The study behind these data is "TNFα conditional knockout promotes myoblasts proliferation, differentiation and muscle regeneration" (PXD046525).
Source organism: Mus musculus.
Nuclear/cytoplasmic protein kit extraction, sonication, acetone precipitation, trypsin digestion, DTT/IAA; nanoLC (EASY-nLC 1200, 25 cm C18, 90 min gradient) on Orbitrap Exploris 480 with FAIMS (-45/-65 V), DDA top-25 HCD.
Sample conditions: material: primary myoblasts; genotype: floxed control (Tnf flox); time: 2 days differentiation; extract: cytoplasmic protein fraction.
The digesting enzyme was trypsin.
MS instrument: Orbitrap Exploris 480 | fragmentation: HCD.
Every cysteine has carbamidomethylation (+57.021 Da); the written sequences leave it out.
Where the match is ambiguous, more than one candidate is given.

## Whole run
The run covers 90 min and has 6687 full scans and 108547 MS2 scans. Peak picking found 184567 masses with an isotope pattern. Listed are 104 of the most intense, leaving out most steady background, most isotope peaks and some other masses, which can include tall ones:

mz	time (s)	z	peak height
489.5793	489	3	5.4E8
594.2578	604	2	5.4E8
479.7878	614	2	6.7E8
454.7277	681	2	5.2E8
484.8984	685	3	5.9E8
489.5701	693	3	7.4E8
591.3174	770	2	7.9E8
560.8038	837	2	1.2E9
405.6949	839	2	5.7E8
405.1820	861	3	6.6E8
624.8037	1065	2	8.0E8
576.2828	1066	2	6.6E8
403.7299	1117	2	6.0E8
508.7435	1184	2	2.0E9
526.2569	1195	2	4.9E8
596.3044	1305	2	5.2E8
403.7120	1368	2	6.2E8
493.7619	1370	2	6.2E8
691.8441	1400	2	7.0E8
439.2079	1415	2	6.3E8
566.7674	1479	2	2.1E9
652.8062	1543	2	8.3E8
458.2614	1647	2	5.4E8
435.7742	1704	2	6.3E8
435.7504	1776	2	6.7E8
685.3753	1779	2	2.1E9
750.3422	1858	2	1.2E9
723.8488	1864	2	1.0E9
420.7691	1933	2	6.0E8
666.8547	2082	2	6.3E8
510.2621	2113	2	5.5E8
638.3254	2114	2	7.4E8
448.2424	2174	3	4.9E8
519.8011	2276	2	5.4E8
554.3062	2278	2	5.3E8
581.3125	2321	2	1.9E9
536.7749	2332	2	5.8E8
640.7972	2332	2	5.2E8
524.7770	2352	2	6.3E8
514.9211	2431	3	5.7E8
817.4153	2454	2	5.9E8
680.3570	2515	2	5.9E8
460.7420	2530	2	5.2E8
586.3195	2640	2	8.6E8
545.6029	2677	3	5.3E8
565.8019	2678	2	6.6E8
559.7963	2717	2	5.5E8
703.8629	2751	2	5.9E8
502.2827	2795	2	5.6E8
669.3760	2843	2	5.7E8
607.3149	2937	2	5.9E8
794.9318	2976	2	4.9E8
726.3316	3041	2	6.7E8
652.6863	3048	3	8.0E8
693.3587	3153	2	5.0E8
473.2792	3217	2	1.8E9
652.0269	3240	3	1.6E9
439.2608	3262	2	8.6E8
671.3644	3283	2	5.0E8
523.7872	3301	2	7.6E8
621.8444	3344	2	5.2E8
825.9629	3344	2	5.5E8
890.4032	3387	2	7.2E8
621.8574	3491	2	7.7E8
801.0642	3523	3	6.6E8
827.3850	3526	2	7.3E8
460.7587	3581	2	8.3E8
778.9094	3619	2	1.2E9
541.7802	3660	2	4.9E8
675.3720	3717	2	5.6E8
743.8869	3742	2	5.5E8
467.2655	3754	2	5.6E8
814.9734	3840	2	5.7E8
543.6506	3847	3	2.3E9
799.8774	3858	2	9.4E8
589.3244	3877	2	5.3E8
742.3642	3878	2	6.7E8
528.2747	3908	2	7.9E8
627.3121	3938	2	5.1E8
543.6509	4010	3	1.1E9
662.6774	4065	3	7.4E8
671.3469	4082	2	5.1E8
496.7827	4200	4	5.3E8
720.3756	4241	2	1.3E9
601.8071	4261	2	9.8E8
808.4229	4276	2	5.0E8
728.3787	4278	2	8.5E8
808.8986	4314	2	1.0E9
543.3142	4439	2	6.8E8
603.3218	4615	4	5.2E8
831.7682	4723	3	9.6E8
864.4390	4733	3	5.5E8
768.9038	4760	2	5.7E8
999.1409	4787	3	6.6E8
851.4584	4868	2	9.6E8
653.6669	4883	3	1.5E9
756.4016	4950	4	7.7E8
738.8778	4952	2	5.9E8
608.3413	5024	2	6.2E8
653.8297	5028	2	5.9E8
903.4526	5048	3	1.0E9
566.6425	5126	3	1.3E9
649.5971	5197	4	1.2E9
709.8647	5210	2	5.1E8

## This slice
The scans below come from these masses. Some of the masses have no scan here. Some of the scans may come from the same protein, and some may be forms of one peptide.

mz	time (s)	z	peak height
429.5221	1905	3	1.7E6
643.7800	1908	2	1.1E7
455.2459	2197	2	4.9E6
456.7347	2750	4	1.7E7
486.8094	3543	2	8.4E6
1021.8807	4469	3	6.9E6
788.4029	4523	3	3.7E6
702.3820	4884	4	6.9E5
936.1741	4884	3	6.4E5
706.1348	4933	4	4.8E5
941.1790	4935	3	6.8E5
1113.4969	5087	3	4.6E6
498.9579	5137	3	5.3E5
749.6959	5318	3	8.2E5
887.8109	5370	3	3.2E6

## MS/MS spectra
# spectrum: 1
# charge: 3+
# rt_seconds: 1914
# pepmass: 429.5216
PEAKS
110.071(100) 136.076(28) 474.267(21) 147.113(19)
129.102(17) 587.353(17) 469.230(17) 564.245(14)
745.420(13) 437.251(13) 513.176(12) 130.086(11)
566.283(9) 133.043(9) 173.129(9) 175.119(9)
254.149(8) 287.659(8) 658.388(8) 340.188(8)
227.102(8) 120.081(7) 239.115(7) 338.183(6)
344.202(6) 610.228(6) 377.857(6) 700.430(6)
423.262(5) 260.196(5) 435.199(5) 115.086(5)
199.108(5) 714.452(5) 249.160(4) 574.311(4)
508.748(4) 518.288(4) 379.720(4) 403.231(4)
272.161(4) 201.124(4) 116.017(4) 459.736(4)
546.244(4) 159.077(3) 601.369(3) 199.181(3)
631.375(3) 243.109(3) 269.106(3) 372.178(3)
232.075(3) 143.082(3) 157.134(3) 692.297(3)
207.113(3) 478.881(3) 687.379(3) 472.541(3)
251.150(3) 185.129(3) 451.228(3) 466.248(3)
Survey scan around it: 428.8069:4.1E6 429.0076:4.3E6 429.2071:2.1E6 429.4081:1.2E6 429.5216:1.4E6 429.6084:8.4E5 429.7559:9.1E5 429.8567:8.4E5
Match: HMEDPLEMER
How sure: 99%
Close rivals: n/a
From: Cytoglobin (Cygb, Q9CX80)
Identified fragments: 175.119 is y1, 435.199 is y3, 564.245 is y4, 269.106 is b2, 513.176 is b4, 610.228 is b5, 340.188 is int(PLE), 110.071 is H immonium
Looks chimeric with: HTVVHLACMCHSFHYIK (5+, m/z 428.81): 147.113 is y1, 239.115 is b2, 260.196 is y2, 338.183 is b3, 423.262 is y3, 437.251 is b4, 574.311 is b5

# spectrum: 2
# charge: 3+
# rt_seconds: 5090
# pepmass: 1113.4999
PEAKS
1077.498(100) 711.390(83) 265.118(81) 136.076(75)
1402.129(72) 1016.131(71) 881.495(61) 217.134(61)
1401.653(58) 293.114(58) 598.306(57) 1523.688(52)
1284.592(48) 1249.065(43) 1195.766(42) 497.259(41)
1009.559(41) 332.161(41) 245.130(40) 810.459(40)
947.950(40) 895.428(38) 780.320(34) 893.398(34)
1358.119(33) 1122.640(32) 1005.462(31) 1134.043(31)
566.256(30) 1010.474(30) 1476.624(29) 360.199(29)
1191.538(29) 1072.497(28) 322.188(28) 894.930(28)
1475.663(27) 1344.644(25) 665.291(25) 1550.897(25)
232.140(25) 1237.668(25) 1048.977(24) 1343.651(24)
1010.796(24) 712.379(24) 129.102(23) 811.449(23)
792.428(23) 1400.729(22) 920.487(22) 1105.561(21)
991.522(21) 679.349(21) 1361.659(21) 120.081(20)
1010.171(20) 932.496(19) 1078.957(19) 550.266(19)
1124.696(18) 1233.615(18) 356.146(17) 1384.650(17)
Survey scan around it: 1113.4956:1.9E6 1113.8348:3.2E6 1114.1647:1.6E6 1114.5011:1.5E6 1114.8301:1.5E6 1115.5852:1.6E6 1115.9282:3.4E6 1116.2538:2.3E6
Match: YEPFSFADDIGSN(deam)NCGYYDLQAVLTHQGR
How sure: 90%
Close rivals: YEPFSFADDIGSNN(deam)CGYYDLQAVLTHQGR [5%]
The doubt is over which residue is modified.
From: Ubiquitin carboxyl-terminal hydrolase 14 (Usp14, Q9JMA1)
Identified fragments, assuming the first: 232.140 is y2, 360.199 is y3, 497.259 is y4, 598.306 is y5, 711.390 is y6, 810.459 is y7, 881.495 is y8, 1009.559 is y9, 1122.640 is y10, 1237.668 is y11, 1400.729 is y12, 947.950 is y16^2, 1005.462 is y17^2, 1048.977 is y18^2, 1077.498 is y19^2, 1191.538 is y21^2, 1249.065 is y22^2, 1358.119 is y24^2, 1523.688 is y27^2, 1016.131 is y27^3, 293.114 is b2, 265.118 is a2, 217.134 is int(PF-28), 245.130 is int(PF), 332.161 is int(PFS), 550.266 is int(PFSFA), 665.291 is int(PFSFAD), 120.081 is F immonium, 136.076 is Y immonium

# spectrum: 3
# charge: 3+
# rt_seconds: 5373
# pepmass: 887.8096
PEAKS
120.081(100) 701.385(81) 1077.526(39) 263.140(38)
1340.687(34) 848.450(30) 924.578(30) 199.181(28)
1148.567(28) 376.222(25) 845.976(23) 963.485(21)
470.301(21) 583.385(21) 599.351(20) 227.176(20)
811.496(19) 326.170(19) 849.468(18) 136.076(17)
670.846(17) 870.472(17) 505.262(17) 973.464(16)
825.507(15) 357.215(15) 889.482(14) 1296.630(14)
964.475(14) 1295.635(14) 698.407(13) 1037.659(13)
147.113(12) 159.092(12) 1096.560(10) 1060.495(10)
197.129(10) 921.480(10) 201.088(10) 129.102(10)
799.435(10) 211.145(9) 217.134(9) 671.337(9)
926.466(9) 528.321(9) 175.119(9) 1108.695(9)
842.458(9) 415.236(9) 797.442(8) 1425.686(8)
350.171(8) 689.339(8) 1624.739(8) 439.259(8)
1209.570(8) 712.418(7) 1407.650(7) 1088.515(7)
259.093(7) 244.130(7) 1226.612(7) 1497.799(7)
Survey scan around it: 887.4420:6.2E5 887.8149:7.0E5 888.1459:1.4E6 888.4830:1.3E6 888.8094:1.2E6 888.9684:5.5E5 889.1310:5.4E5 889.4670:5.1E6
Match: ILSGVILEVIAEEFANDFPVETQK
How sure: 99%
Close rivals: n/a
From: Cytoglobin (Cygb, Q9CX80)
Identified fragments: 147.113 is y1, 376.222 is y3, 505.262 is y4, 701.385 is y6, 848.450 is y7, 963.485 is y8, 1077.526 is y9, 1148.567 is y10, 1295.635 is y11, 1624.739 is y14, 1096.560 is y19^2, 227.176 is b2, 470.301 is b5, 583.385 is b6, 825.507 is b8, 924.578 is b9, 1037.659 is b10, 1108.695 is b11, 129.102 is y1-18, 244.130 is y4-18^2, 1060.495 is y9-17, 1407.650 is y12-17, 199.181 is a2, 197.129 is int(PV), 201.088 is int(AE), 259.093 is int(EE), 326.170 is int(PVE), 357.215 is int(LSGV), 120.081 is F immonium, 1296.630 is y11 13C

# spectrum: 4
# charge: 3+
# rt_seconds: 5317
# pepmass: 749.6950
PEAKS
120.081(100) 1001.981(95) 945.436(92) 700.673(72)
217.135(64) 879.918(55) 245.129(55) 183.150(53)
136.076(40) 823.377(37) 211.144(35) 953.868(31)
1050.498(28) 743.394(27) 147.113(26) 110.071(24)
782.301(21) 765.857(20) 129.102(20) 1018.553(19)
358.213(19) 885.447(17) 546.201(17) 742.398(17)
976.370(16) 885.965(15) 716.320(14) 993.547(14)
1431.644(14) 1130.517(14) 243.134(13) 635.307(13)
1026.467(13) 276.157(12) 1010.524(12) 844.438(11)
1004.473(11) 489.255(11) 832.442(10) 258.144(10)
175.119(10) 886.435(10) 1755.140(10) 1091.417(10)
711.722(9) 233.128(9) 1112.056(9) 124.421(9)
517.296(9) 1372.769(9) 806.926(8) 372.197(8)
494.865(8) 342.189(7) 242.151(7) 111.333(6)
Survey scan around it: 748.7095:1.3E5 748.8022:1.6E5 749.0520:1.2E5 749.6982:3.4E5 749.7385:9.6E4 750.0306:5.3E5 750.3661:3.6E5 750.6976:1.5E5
Match: FPLMLDVYELCTPELQEK and a sodium ion in place of a proton (+21.982 Da), position not fixed by the fragments
How sure: 90%
Close rivals: n/a
From: Ubiquitin carboxyl-terminal hydrolase 14 (Usp14, Q9JMA1)
Identified fragments: 147.113 is y1, 276.157 is y2, 517.296 is y4, 743.394 is y6, 372.197 is y6^2, 844.438 is y7, 1004.473 is y8, 1431.644 is y11, 716.320 is y11^2, 765.857 is y12^2, 823.377 is y13^2, 879.918 is y14^2, 945.436 is y15^2, 1001.981 is y16^2, 1050.498 is y17^2, 700.673 is y17^3, 245.129 is b2, 358.213 is b3, 489.255 is b4, 1130.517 is b9, 129.102 is y1-18, 258.144 is y2-18, 217.135 is a2, 183.150 is int(PL-28), 211.144 is int(PL), 242.151 is int(LQ), 243.134 is int(EL), 120.081 is F immonium, 136.076 is Y immonium

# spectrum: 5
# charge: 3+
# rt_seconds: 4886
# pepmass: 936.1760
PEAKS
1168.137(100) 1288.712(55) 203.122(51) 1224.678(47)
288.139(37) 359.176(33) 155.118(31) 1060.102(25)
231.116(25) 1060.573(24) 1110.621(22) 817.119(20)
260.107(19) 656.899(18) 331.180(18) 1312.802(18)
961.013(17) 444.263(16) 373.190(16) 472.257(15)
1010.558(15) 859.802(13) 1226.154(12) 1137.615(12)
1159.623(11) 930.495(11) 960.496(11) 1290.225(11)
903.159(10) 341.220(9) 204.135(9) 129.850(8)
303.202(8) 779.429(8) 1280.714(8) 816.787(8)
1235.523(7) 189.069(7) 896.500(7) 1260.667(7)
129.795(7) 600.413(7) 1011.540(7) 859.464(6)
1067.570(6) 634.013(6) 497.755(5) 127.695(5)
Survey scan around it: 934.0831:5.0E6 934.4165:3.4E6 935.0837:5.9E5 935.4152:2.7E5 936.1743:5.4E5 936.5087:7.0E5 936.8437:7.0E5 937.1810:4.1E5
Match: VMGALN(deam)TVVENLHDPDKVSSVLALVGK
How sure: 98%
Close rivals: n/a
From: Cytoglobin (Cygb, Q9CX80)
Identified fragments: 204.135 is y2, 303.202 is y3, 600.413 is y6, 1312.802 is y13, 656.899 is y13^2, 896.500 is y17^2, 961.013 is y18^2, 1010.558 is y19^2, 1060.102 is y20^2, 1110.621 is y21^2, 1168.137 is y22^2, 1224.678 is y23^2, 1288.712 is y25^2, 903.159 is y26^3, 231.116 is b2, 288.139 is b3, 359.176 is b4, 472.257 is b5, 1159.623 is y22-17^2, 203.122 is a2, 331.180 is a4, 444.263 is a5, 930.495 is precursor-17^3, 189.069 is int(MG), 260.107 is int(MGA), 341.220 is int(ALVG), 373.190 is int(MGAL)

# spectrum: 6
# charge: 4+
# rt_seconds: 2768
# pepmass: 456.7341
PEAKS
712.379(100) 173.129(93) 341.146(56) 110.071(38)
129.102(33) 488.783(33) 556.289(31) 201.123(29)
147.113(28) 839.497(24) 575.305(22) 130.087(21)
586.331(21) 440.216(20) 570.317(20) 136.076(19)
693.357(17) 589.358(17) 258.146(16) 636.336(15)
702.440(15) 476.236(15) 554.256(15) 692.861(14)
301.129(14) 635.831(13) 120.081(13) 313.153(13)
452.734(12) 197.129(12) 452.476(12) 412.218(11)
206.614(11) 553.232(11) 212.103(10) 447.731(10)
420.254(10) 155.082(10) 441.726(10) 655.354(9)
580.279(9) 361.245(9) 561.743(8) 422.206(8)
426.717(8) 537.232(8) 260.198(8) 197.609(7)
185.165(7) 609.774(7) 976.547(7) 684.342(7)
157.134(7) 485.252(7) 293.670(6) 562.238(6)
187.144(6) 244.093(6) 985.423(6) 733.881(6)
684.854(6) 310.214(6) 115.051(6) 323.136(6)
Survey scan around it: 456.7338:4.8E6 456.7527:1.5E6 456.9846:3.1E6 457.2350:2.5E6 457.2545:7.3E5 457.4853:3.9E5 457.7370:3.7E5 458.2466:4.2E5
Match: PGGEVNMYHHLVETLK
How sure: 99%
Close rivals: n/a
From: Glutathione hydrolase 5 proenzyme (Ggt5, Q9Z2A9)
Identified fragments: 147.113 is y1, 260.198 is y2, 361.245 is y3, 589.358 is y5, 702.440 is y6, 839.497 is y7, 420.254 is y7^2, 976.547 is y8, 488.783 is y8^2, 570.317 is y9^2, 635.831 is y10^2, 692.861 is y11^2, 155.082 is b2, 212.103 is b3, 341.146 is b4, 440.216 is b5, 554.256 is b6, 985.423 is b9, 561.743 is b10^2, 129.102 is y1-18, 130.087 is y1-17, 684.342 is y11-17^2, 733.881 is y12-17^2, 323.136 is b4-18, 422.206 is b5-18, 537.232 is b6-17, 553.232 is b10-17^2, 609.774 is b11-17^2, 313.153 is a4, 412.218 is a5, 452.476 is precursor-17^4, 115.051 is int(GG), 244.093 is int(GGE), 301.129 is int(YH), 110.071 is H immonium, 136.076 is Y immonium, 636.336 is y10^2 13C, 693.357 is y11^2 13C

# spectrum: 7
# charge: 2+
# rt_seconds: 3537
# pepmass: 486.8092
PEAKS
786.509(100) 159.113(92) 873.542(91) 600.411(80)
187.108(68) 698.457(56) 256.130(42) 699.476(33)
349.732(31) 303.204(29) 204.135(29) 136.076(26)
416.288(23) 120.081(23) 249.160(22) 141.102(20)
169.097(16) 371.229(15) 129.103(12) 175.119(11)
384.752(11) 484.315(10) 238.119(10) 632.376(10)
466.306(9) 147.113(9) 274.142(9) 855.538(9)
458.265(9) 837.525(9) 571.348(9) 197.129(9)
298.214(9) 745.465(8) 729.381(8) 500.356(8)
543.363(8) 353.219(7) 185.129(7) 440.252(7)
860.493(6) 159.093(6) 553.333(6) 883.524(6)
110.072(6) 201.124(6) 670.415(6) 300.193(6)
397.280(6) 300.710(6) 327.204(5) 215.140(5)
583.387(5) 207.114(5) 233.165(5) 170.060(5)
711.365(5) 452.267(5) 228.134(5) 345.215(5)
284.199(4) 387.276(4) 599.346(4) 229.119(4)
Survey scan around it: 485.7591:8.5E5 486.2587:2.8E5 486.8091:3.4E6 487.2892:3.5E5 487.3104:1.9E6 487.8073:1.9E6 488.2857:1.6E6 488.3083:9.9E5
Relative to scan 5, this peptide measures about 1833.90 Da lighter. Shared peaks include that scan's y2, y3 and y6.
Match: VSSVLALVGK
How sure: 99%
Close rivals: n/a
From: Cytoglobin (Cygb, Q9CX80)
Identified fragments: 147.113 is y1, 204.135 is y2, 303.204 is y3, 416.288 is y4, 600.411 is y6, 300.710 is y6^2, 699.476 is y7, 786.509 is y8, 873.542 is y9, 187.108 is b2, 274.142 is b3, 670.415 is b7, 129.103 is y1-18, 583.387 is y6-17, 384.752 is y8-18^2, 855.538 is y9-18, 169.097 is b2-18, 256.130 is b3-18, 159.113 is a2, 185.129 is int(LA), 284.199 is int(VLA), 298.214 is int(LAL), 300.193 is int(SVL), 371.229 is int(SVLA), 397.280 is int(VLAL)

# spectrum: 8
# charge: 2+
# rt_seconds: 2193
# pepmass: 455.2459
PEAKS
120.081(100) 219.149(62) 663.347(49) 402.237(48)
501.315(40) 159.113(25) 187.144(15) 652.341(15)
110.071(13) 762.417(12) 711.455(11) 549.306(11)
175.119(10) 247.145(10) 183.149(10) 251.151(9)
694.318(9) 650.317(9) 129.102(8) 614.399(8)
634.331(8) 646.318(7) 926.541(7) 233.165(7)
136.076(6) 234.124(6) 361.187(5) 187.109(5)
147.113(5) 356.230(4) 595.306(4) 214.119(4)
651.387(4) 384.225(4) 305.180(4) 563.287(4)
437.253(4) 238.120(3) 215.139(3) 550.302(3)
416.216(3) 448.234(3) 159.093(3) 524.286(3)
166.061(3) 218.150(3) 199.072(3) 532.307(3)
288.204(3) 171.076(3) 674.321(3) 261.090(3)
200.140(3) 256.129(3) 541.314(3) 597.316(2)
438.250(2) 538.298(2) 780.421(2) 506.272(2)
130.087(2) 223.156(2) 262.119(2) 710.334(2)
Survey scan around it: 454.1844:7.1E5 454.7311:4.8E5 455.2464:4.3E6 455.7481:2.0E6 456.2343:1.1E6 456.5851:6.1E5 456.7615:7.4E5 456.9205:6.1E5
Match: FVNFPSAK
How sure: 99%
Close rivals: n/a
From: Cytoglobin (Cygb, Q9CX80)
Identified fragments: 147.113 is y1, 218.150 is y2, 305.180 is y3, 402.237 is y4, 549.306 is y5, 663.347 is y6, 762.417 is y7, 247.145 is b2, 361.187 is b3, 129.102 is y1-18, 130.087 is y1-17, 200.140 is y2-18, 384.225 is y4-18, 646.318 is y6-17, 219.149 is a2, 214.119 is int(VN), 234.124 is int(NF-28), 238.120 is int(PSA-18), 256.129 is int(PSA), 262.119 is int(NF), 120.081 is F immonium

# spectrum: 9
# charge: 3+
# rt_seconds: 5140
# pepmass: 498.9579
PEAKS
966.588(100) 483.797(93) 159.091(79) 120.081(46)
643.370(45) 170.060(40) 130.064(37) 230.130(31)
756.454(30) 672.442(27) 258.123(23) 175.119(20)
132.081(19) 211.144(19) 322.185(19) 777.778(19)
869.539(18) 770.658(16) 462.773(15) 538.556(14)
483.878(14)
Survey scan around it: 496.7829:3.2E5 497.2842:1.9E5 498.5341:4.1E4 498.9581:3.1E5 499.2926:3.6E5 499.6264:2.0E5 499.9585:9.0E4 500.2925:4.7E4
Match: WAASLPLLHLAFR
How sure: 99%
Close rivals: n/a
From: Protein NYNRIN (Nynrin, Q5DTZ0)
Identified fragments: 175.119 is y1, 322.185 is y2, 643.370 is y5, 756.454 is y6, 869.539 is y7, 966.588 is y8, 483.797 is y8^2, 258.123 is b2, 230.130 is a2, 211.144 is int(LP), 120.081 is F immonium, 159.091 is W immonium

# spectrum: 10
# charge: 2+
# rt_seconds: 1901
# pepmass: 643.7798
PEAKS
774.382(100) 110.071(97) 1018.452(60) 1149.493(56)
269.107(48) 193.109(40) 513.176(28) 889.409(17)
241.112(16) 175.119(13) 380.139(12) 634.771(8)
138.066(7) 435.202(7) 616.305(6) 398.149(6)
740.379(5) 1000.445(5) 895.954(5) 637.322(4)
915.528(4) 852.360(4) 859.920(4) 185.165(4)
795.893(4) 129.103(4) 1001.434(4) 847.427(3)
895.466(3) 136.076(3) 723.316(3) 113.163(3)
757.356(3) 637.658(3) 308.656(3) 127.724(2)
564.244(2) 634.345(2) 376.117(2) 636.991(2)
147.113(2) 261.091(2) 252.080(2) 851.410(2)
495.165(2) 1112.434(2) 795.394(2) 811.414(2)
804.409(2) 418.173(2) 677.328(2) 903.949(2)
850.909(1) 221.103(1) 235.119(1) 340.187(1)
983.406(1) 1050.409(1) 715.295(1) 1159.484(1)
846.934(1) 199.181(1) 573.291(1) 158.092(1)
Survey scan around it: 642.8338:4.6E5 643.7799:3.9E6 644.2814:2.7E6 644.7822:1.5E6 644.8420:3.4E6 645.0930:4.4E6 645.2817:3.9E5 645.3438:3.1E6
Same neutral mass as scan 1, in a different charge state and at about the same time. Shared peaks include that scan's b2, b4, y1, y3 and y4.
Match: HMEDPLEMER
How sure: 99%
Close rivals: n/a
From: Cytoglobin (Cygb, Q9CX80)
Identified fragments: 175.119 is y1, 435.202 is y3, 564.244 is y4, 677.328 is y5, 774.382 is y6, 889.409 is y7, 1018.452 is y8, 1149.493 is y9, 269.107 is b2, 398.149 is b3, 513.176 is b4, 723.316 is b6, 852.360 is b7, 1112.434 is b9, 158.092 is y1-17, 418.173 is y3-17, 757.356 is y6-17, 1000.445 is y8-18, 380.139 is b3-18, 495.165 is b4-18, 241.112 is a2, 634.771 is precursor-18^2, 261.091 is int(ME), 340.187 is int(PLE), 376.117 is int(MED), 110.071 is H immonium

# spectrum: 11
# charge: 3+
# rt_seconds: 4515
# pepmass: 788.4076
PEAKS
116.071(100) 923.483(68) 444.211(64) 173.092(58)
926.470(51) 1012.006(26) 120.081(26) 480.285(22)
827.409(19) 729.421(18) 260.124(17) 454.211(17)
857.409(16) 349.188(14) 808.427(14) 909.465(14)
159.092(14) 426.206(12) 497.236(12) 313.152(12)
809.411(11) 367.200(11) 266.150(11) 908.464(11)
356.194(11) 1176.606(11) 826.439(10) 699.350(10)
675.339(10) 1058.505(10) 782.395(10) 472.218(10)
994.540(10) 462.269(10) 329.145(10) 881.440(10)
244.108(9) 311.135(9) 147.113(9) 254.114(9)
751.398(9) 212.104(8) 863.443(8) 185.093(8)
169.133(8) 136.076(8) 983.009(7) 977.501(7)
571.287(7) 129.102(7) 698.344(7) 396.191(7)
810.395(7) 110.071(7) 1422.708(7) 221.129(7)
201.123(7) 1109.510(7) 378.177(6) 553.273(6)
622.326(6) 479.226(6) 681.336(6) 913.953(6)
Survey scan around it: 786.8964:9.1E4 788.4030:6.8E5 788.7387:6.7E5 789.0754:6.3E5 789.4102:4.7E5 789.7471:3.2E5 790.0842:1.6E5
Match: EVGWVQQVPNTTTPPATLPSSGP
How sure: 90%
Close rivals: n/a
From: Cytoglobin (Cygb, Q9CX80)
Identified fragments: 116.071 is y1, 173.092 is y2, 260.124 is y3, 444.211 is y5, 826.439 is y9, 923.483 is y10, 472.218 is b4, 571.287 is b5, 699.350 is b6, 827.409 is b7, 926.470 is b8, 329.145 is y4-18, 808.427 is y9-18, 454.211 is b4-18, 553.273 is b5-18, 681.336 is b6-18, 908.464 is b8-18, 1422.708 is b13-18, 201.123 is a2, 782.395 is precursor-18^3, 185.093 is int(PS), 212.104 is int(PN), 244.108 is int(GW), 266.150 is int(PPA), 313.152 is int(PNT), 356.194 is int(VQQ), 367.200 is int(TPPA), 480.285 is int(PPATL), 159.092 is W immonium

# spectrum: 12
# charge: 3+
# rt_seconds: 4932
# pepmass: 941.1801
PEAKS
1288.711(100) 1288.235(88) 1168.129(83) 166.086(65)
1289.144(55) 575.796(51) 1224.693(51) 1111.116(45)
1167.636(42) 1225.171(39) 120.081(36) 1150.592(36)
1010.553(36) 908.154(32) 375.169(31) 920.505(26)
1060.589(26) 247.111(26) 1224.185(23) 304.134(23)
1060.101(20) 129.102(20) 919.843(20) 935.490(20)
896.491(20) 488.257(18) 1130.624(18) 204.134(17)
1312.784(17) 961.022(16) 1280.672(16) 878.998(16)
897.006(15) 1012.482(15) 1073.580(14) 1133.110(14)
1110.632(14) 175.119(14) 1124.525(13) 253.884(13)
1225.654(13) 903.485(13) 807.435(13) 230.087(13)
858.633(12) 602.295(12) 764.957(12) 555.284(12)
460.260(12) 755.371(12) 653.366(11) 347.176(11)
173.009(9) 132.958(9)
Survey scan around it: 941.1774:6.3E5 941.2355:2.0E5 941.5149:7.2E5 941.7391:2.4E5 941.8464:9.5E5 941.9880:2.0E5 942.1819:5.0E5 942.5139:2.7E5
Relative to scan 5, this peptide measures about 15.01 Da heavier. Recurring here: that scan's y2, y13, y17^2, y18^2, y19^2 and y20^2. Moved by the same mass, divided by the ion's charge: that scan's y26^3 to 908.154.
Match: VM(ox)GALNTVVENLHDPDKVSSVLALVGK
How sure: 90%
Close rivals: n/a
From: Cytoglobin (Cygb, Q9CX80)
Identified fragments: 204.134 is y2, 1312.784 is y13, 896.491 is y17^2, 961.022 is y18^2, 1010.553 is y19^2, 1060.101 is y20^2, 1167.636 is y22^2, 1224.185 is y23^2, 908.154 is y26^3, 247.111 is b2, 304.134 is b3, 375.169 is b4, 488.257 is b5, 602.295 is b6, 755.371 is b14^2, 129.102 is y1-18, 347.176 is a4, 460.260 is a5, 919.843 is precursor-64^3, 935.490 is precursor-17^3, 1168.129 is y22^2 13C, 1224.693 is y23^2 13C

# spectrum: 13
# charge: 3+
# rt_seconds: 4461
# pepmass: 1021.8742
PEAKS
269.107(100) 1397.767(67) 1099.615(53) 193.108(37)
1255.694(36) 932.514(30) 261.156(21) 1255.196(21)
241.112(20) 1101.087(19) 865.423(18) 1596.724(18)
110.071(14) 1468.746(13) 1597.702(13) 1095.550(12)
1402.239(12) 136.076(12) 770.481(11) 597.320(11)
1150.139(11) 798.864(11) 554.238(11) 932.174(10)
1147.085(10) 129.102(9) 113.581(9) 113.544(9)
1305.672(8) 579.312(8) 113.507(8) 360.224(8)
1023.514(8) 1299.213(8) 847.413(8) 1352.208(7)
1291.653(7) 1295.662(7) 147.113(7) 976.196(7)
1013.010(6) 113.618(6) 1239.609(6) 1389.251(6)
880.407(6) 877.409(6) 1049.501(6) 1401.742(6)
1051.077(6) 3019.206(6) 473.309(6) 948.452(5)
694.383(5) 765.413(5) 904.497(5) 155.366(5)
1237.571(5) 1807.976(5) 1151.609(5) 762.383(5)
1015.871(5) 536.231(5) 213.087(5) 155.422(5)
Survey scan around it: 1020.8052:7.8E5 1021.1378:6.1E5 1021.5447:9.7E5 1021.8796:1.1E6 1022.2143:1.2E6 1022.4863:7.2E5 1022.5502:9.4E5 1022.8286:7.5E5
Match: HMPTSPITPPPVPGERPPSSMVPSILVNK isolated at M+1
How sure: 90%
Close rivals: n/a
From: Glutathione hydrolase 5 proenzyme (Ggt5, Q9Z2A9)
Identified fragments: 147.113 is y1, 261.156 is y2, 360.224 is y3, 473.309 is y4, 770.481 is y7, 1807.976 is y17, 904.497 is y17^2, 1051.077 is y20^2, 1099.615 is y21^2, 1150.139 is y22^2, 1255.196 is y24^2, 1397.767 is y27^2, 932.174 is y27^3, 269.107 is b2, 554.238 is b5, 865.423 is b8, 1147.085 is b22^2, 1295.662 is b25^2, 1352.208 is b26^2, 1401.742 is b27^2, 129.102 is y1-18, 579.312 is y11-17^2, 1389.251 is y27-17^2, 536.231 is b5-18, 847.413 is b8-18, 1023.514 is b20-17^2, 241.112 is a2, 1015.871 is precursor-17^3, 110.071 is H immonium, 932.514 is y27^3 13C, 1255.694 is y24^2 13C, 1402.239 is b27^2 13C

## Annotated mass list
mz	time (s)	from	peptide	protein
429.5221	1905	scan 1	HMEDPLEMER	Cygb
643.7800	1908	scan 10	HMEDPLEMER	Cygb
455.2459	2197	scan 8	FVNFPSAK	Cygb
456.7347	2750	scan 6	PGGEVNMYHHLVETLK	Ggt5
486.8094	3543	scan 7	VSSVLALVGK	Cygb
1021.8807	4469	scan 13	HMPTSPITPPPVPGERPPSSMVPSILVNK isolated at M+1	Ggt5
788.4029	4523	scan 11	EVGWVQQVPNTTTPPATLPSSGP	Cygb
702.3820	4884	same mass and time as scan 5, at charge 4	VMGALN(deam)TVVENLHDPDKVSSVLALVGK	Cygb
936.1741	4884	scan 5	VMGALN(deam)TVVENLHDPDKVSSVLALVGK	Cygb
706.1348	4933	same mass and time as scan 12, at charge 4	VM(ox)GALNTVVENLHDPDKVSSVLALVGK	Cygb
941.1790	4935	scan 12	VM(ox)GALNTVVENLHDPDKVSSVLALVGK	Cygb
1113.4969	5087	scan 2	YEPFSFADDIGSN(deam)NCGYYDLQAVLTHQGR (site uncertain)	Usp14
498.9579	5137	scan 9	WAASLPLLHLAFR	Nynrin
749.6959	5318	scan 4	FPLMLDVYELCTPELQEK with a sodium ion in place of a proton (+21.982 Da); the site is not settled	Usp14
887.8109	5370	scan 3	ILSGVILEVIAEEFANDFPVETQK	Cygb

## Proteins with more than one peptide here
- Scans 1, 3, 5, 7, 8, 10, 11 and 12: 6 peptides of Cytoglobin (Cygb, Q9CX80). These scans cover residues 50-57, 65-74, 85-111, 126-149 and 168-190 of its 190 residues.
- Scans 2 and 4: 2 peptides of Ubiquitin carboxyl-terminal hydrolase 14 (Usp14, Q9JMA1). These scans cover residues 349-366 and 400-428 of its 493 residues.
- Scans 6 and 13: 2 peptides of Glutathione hydrolase 5 proenzyme (Ggt5, Q9Z2A9). These scans cover residues 312-327 and 436-464 of its 573 residues.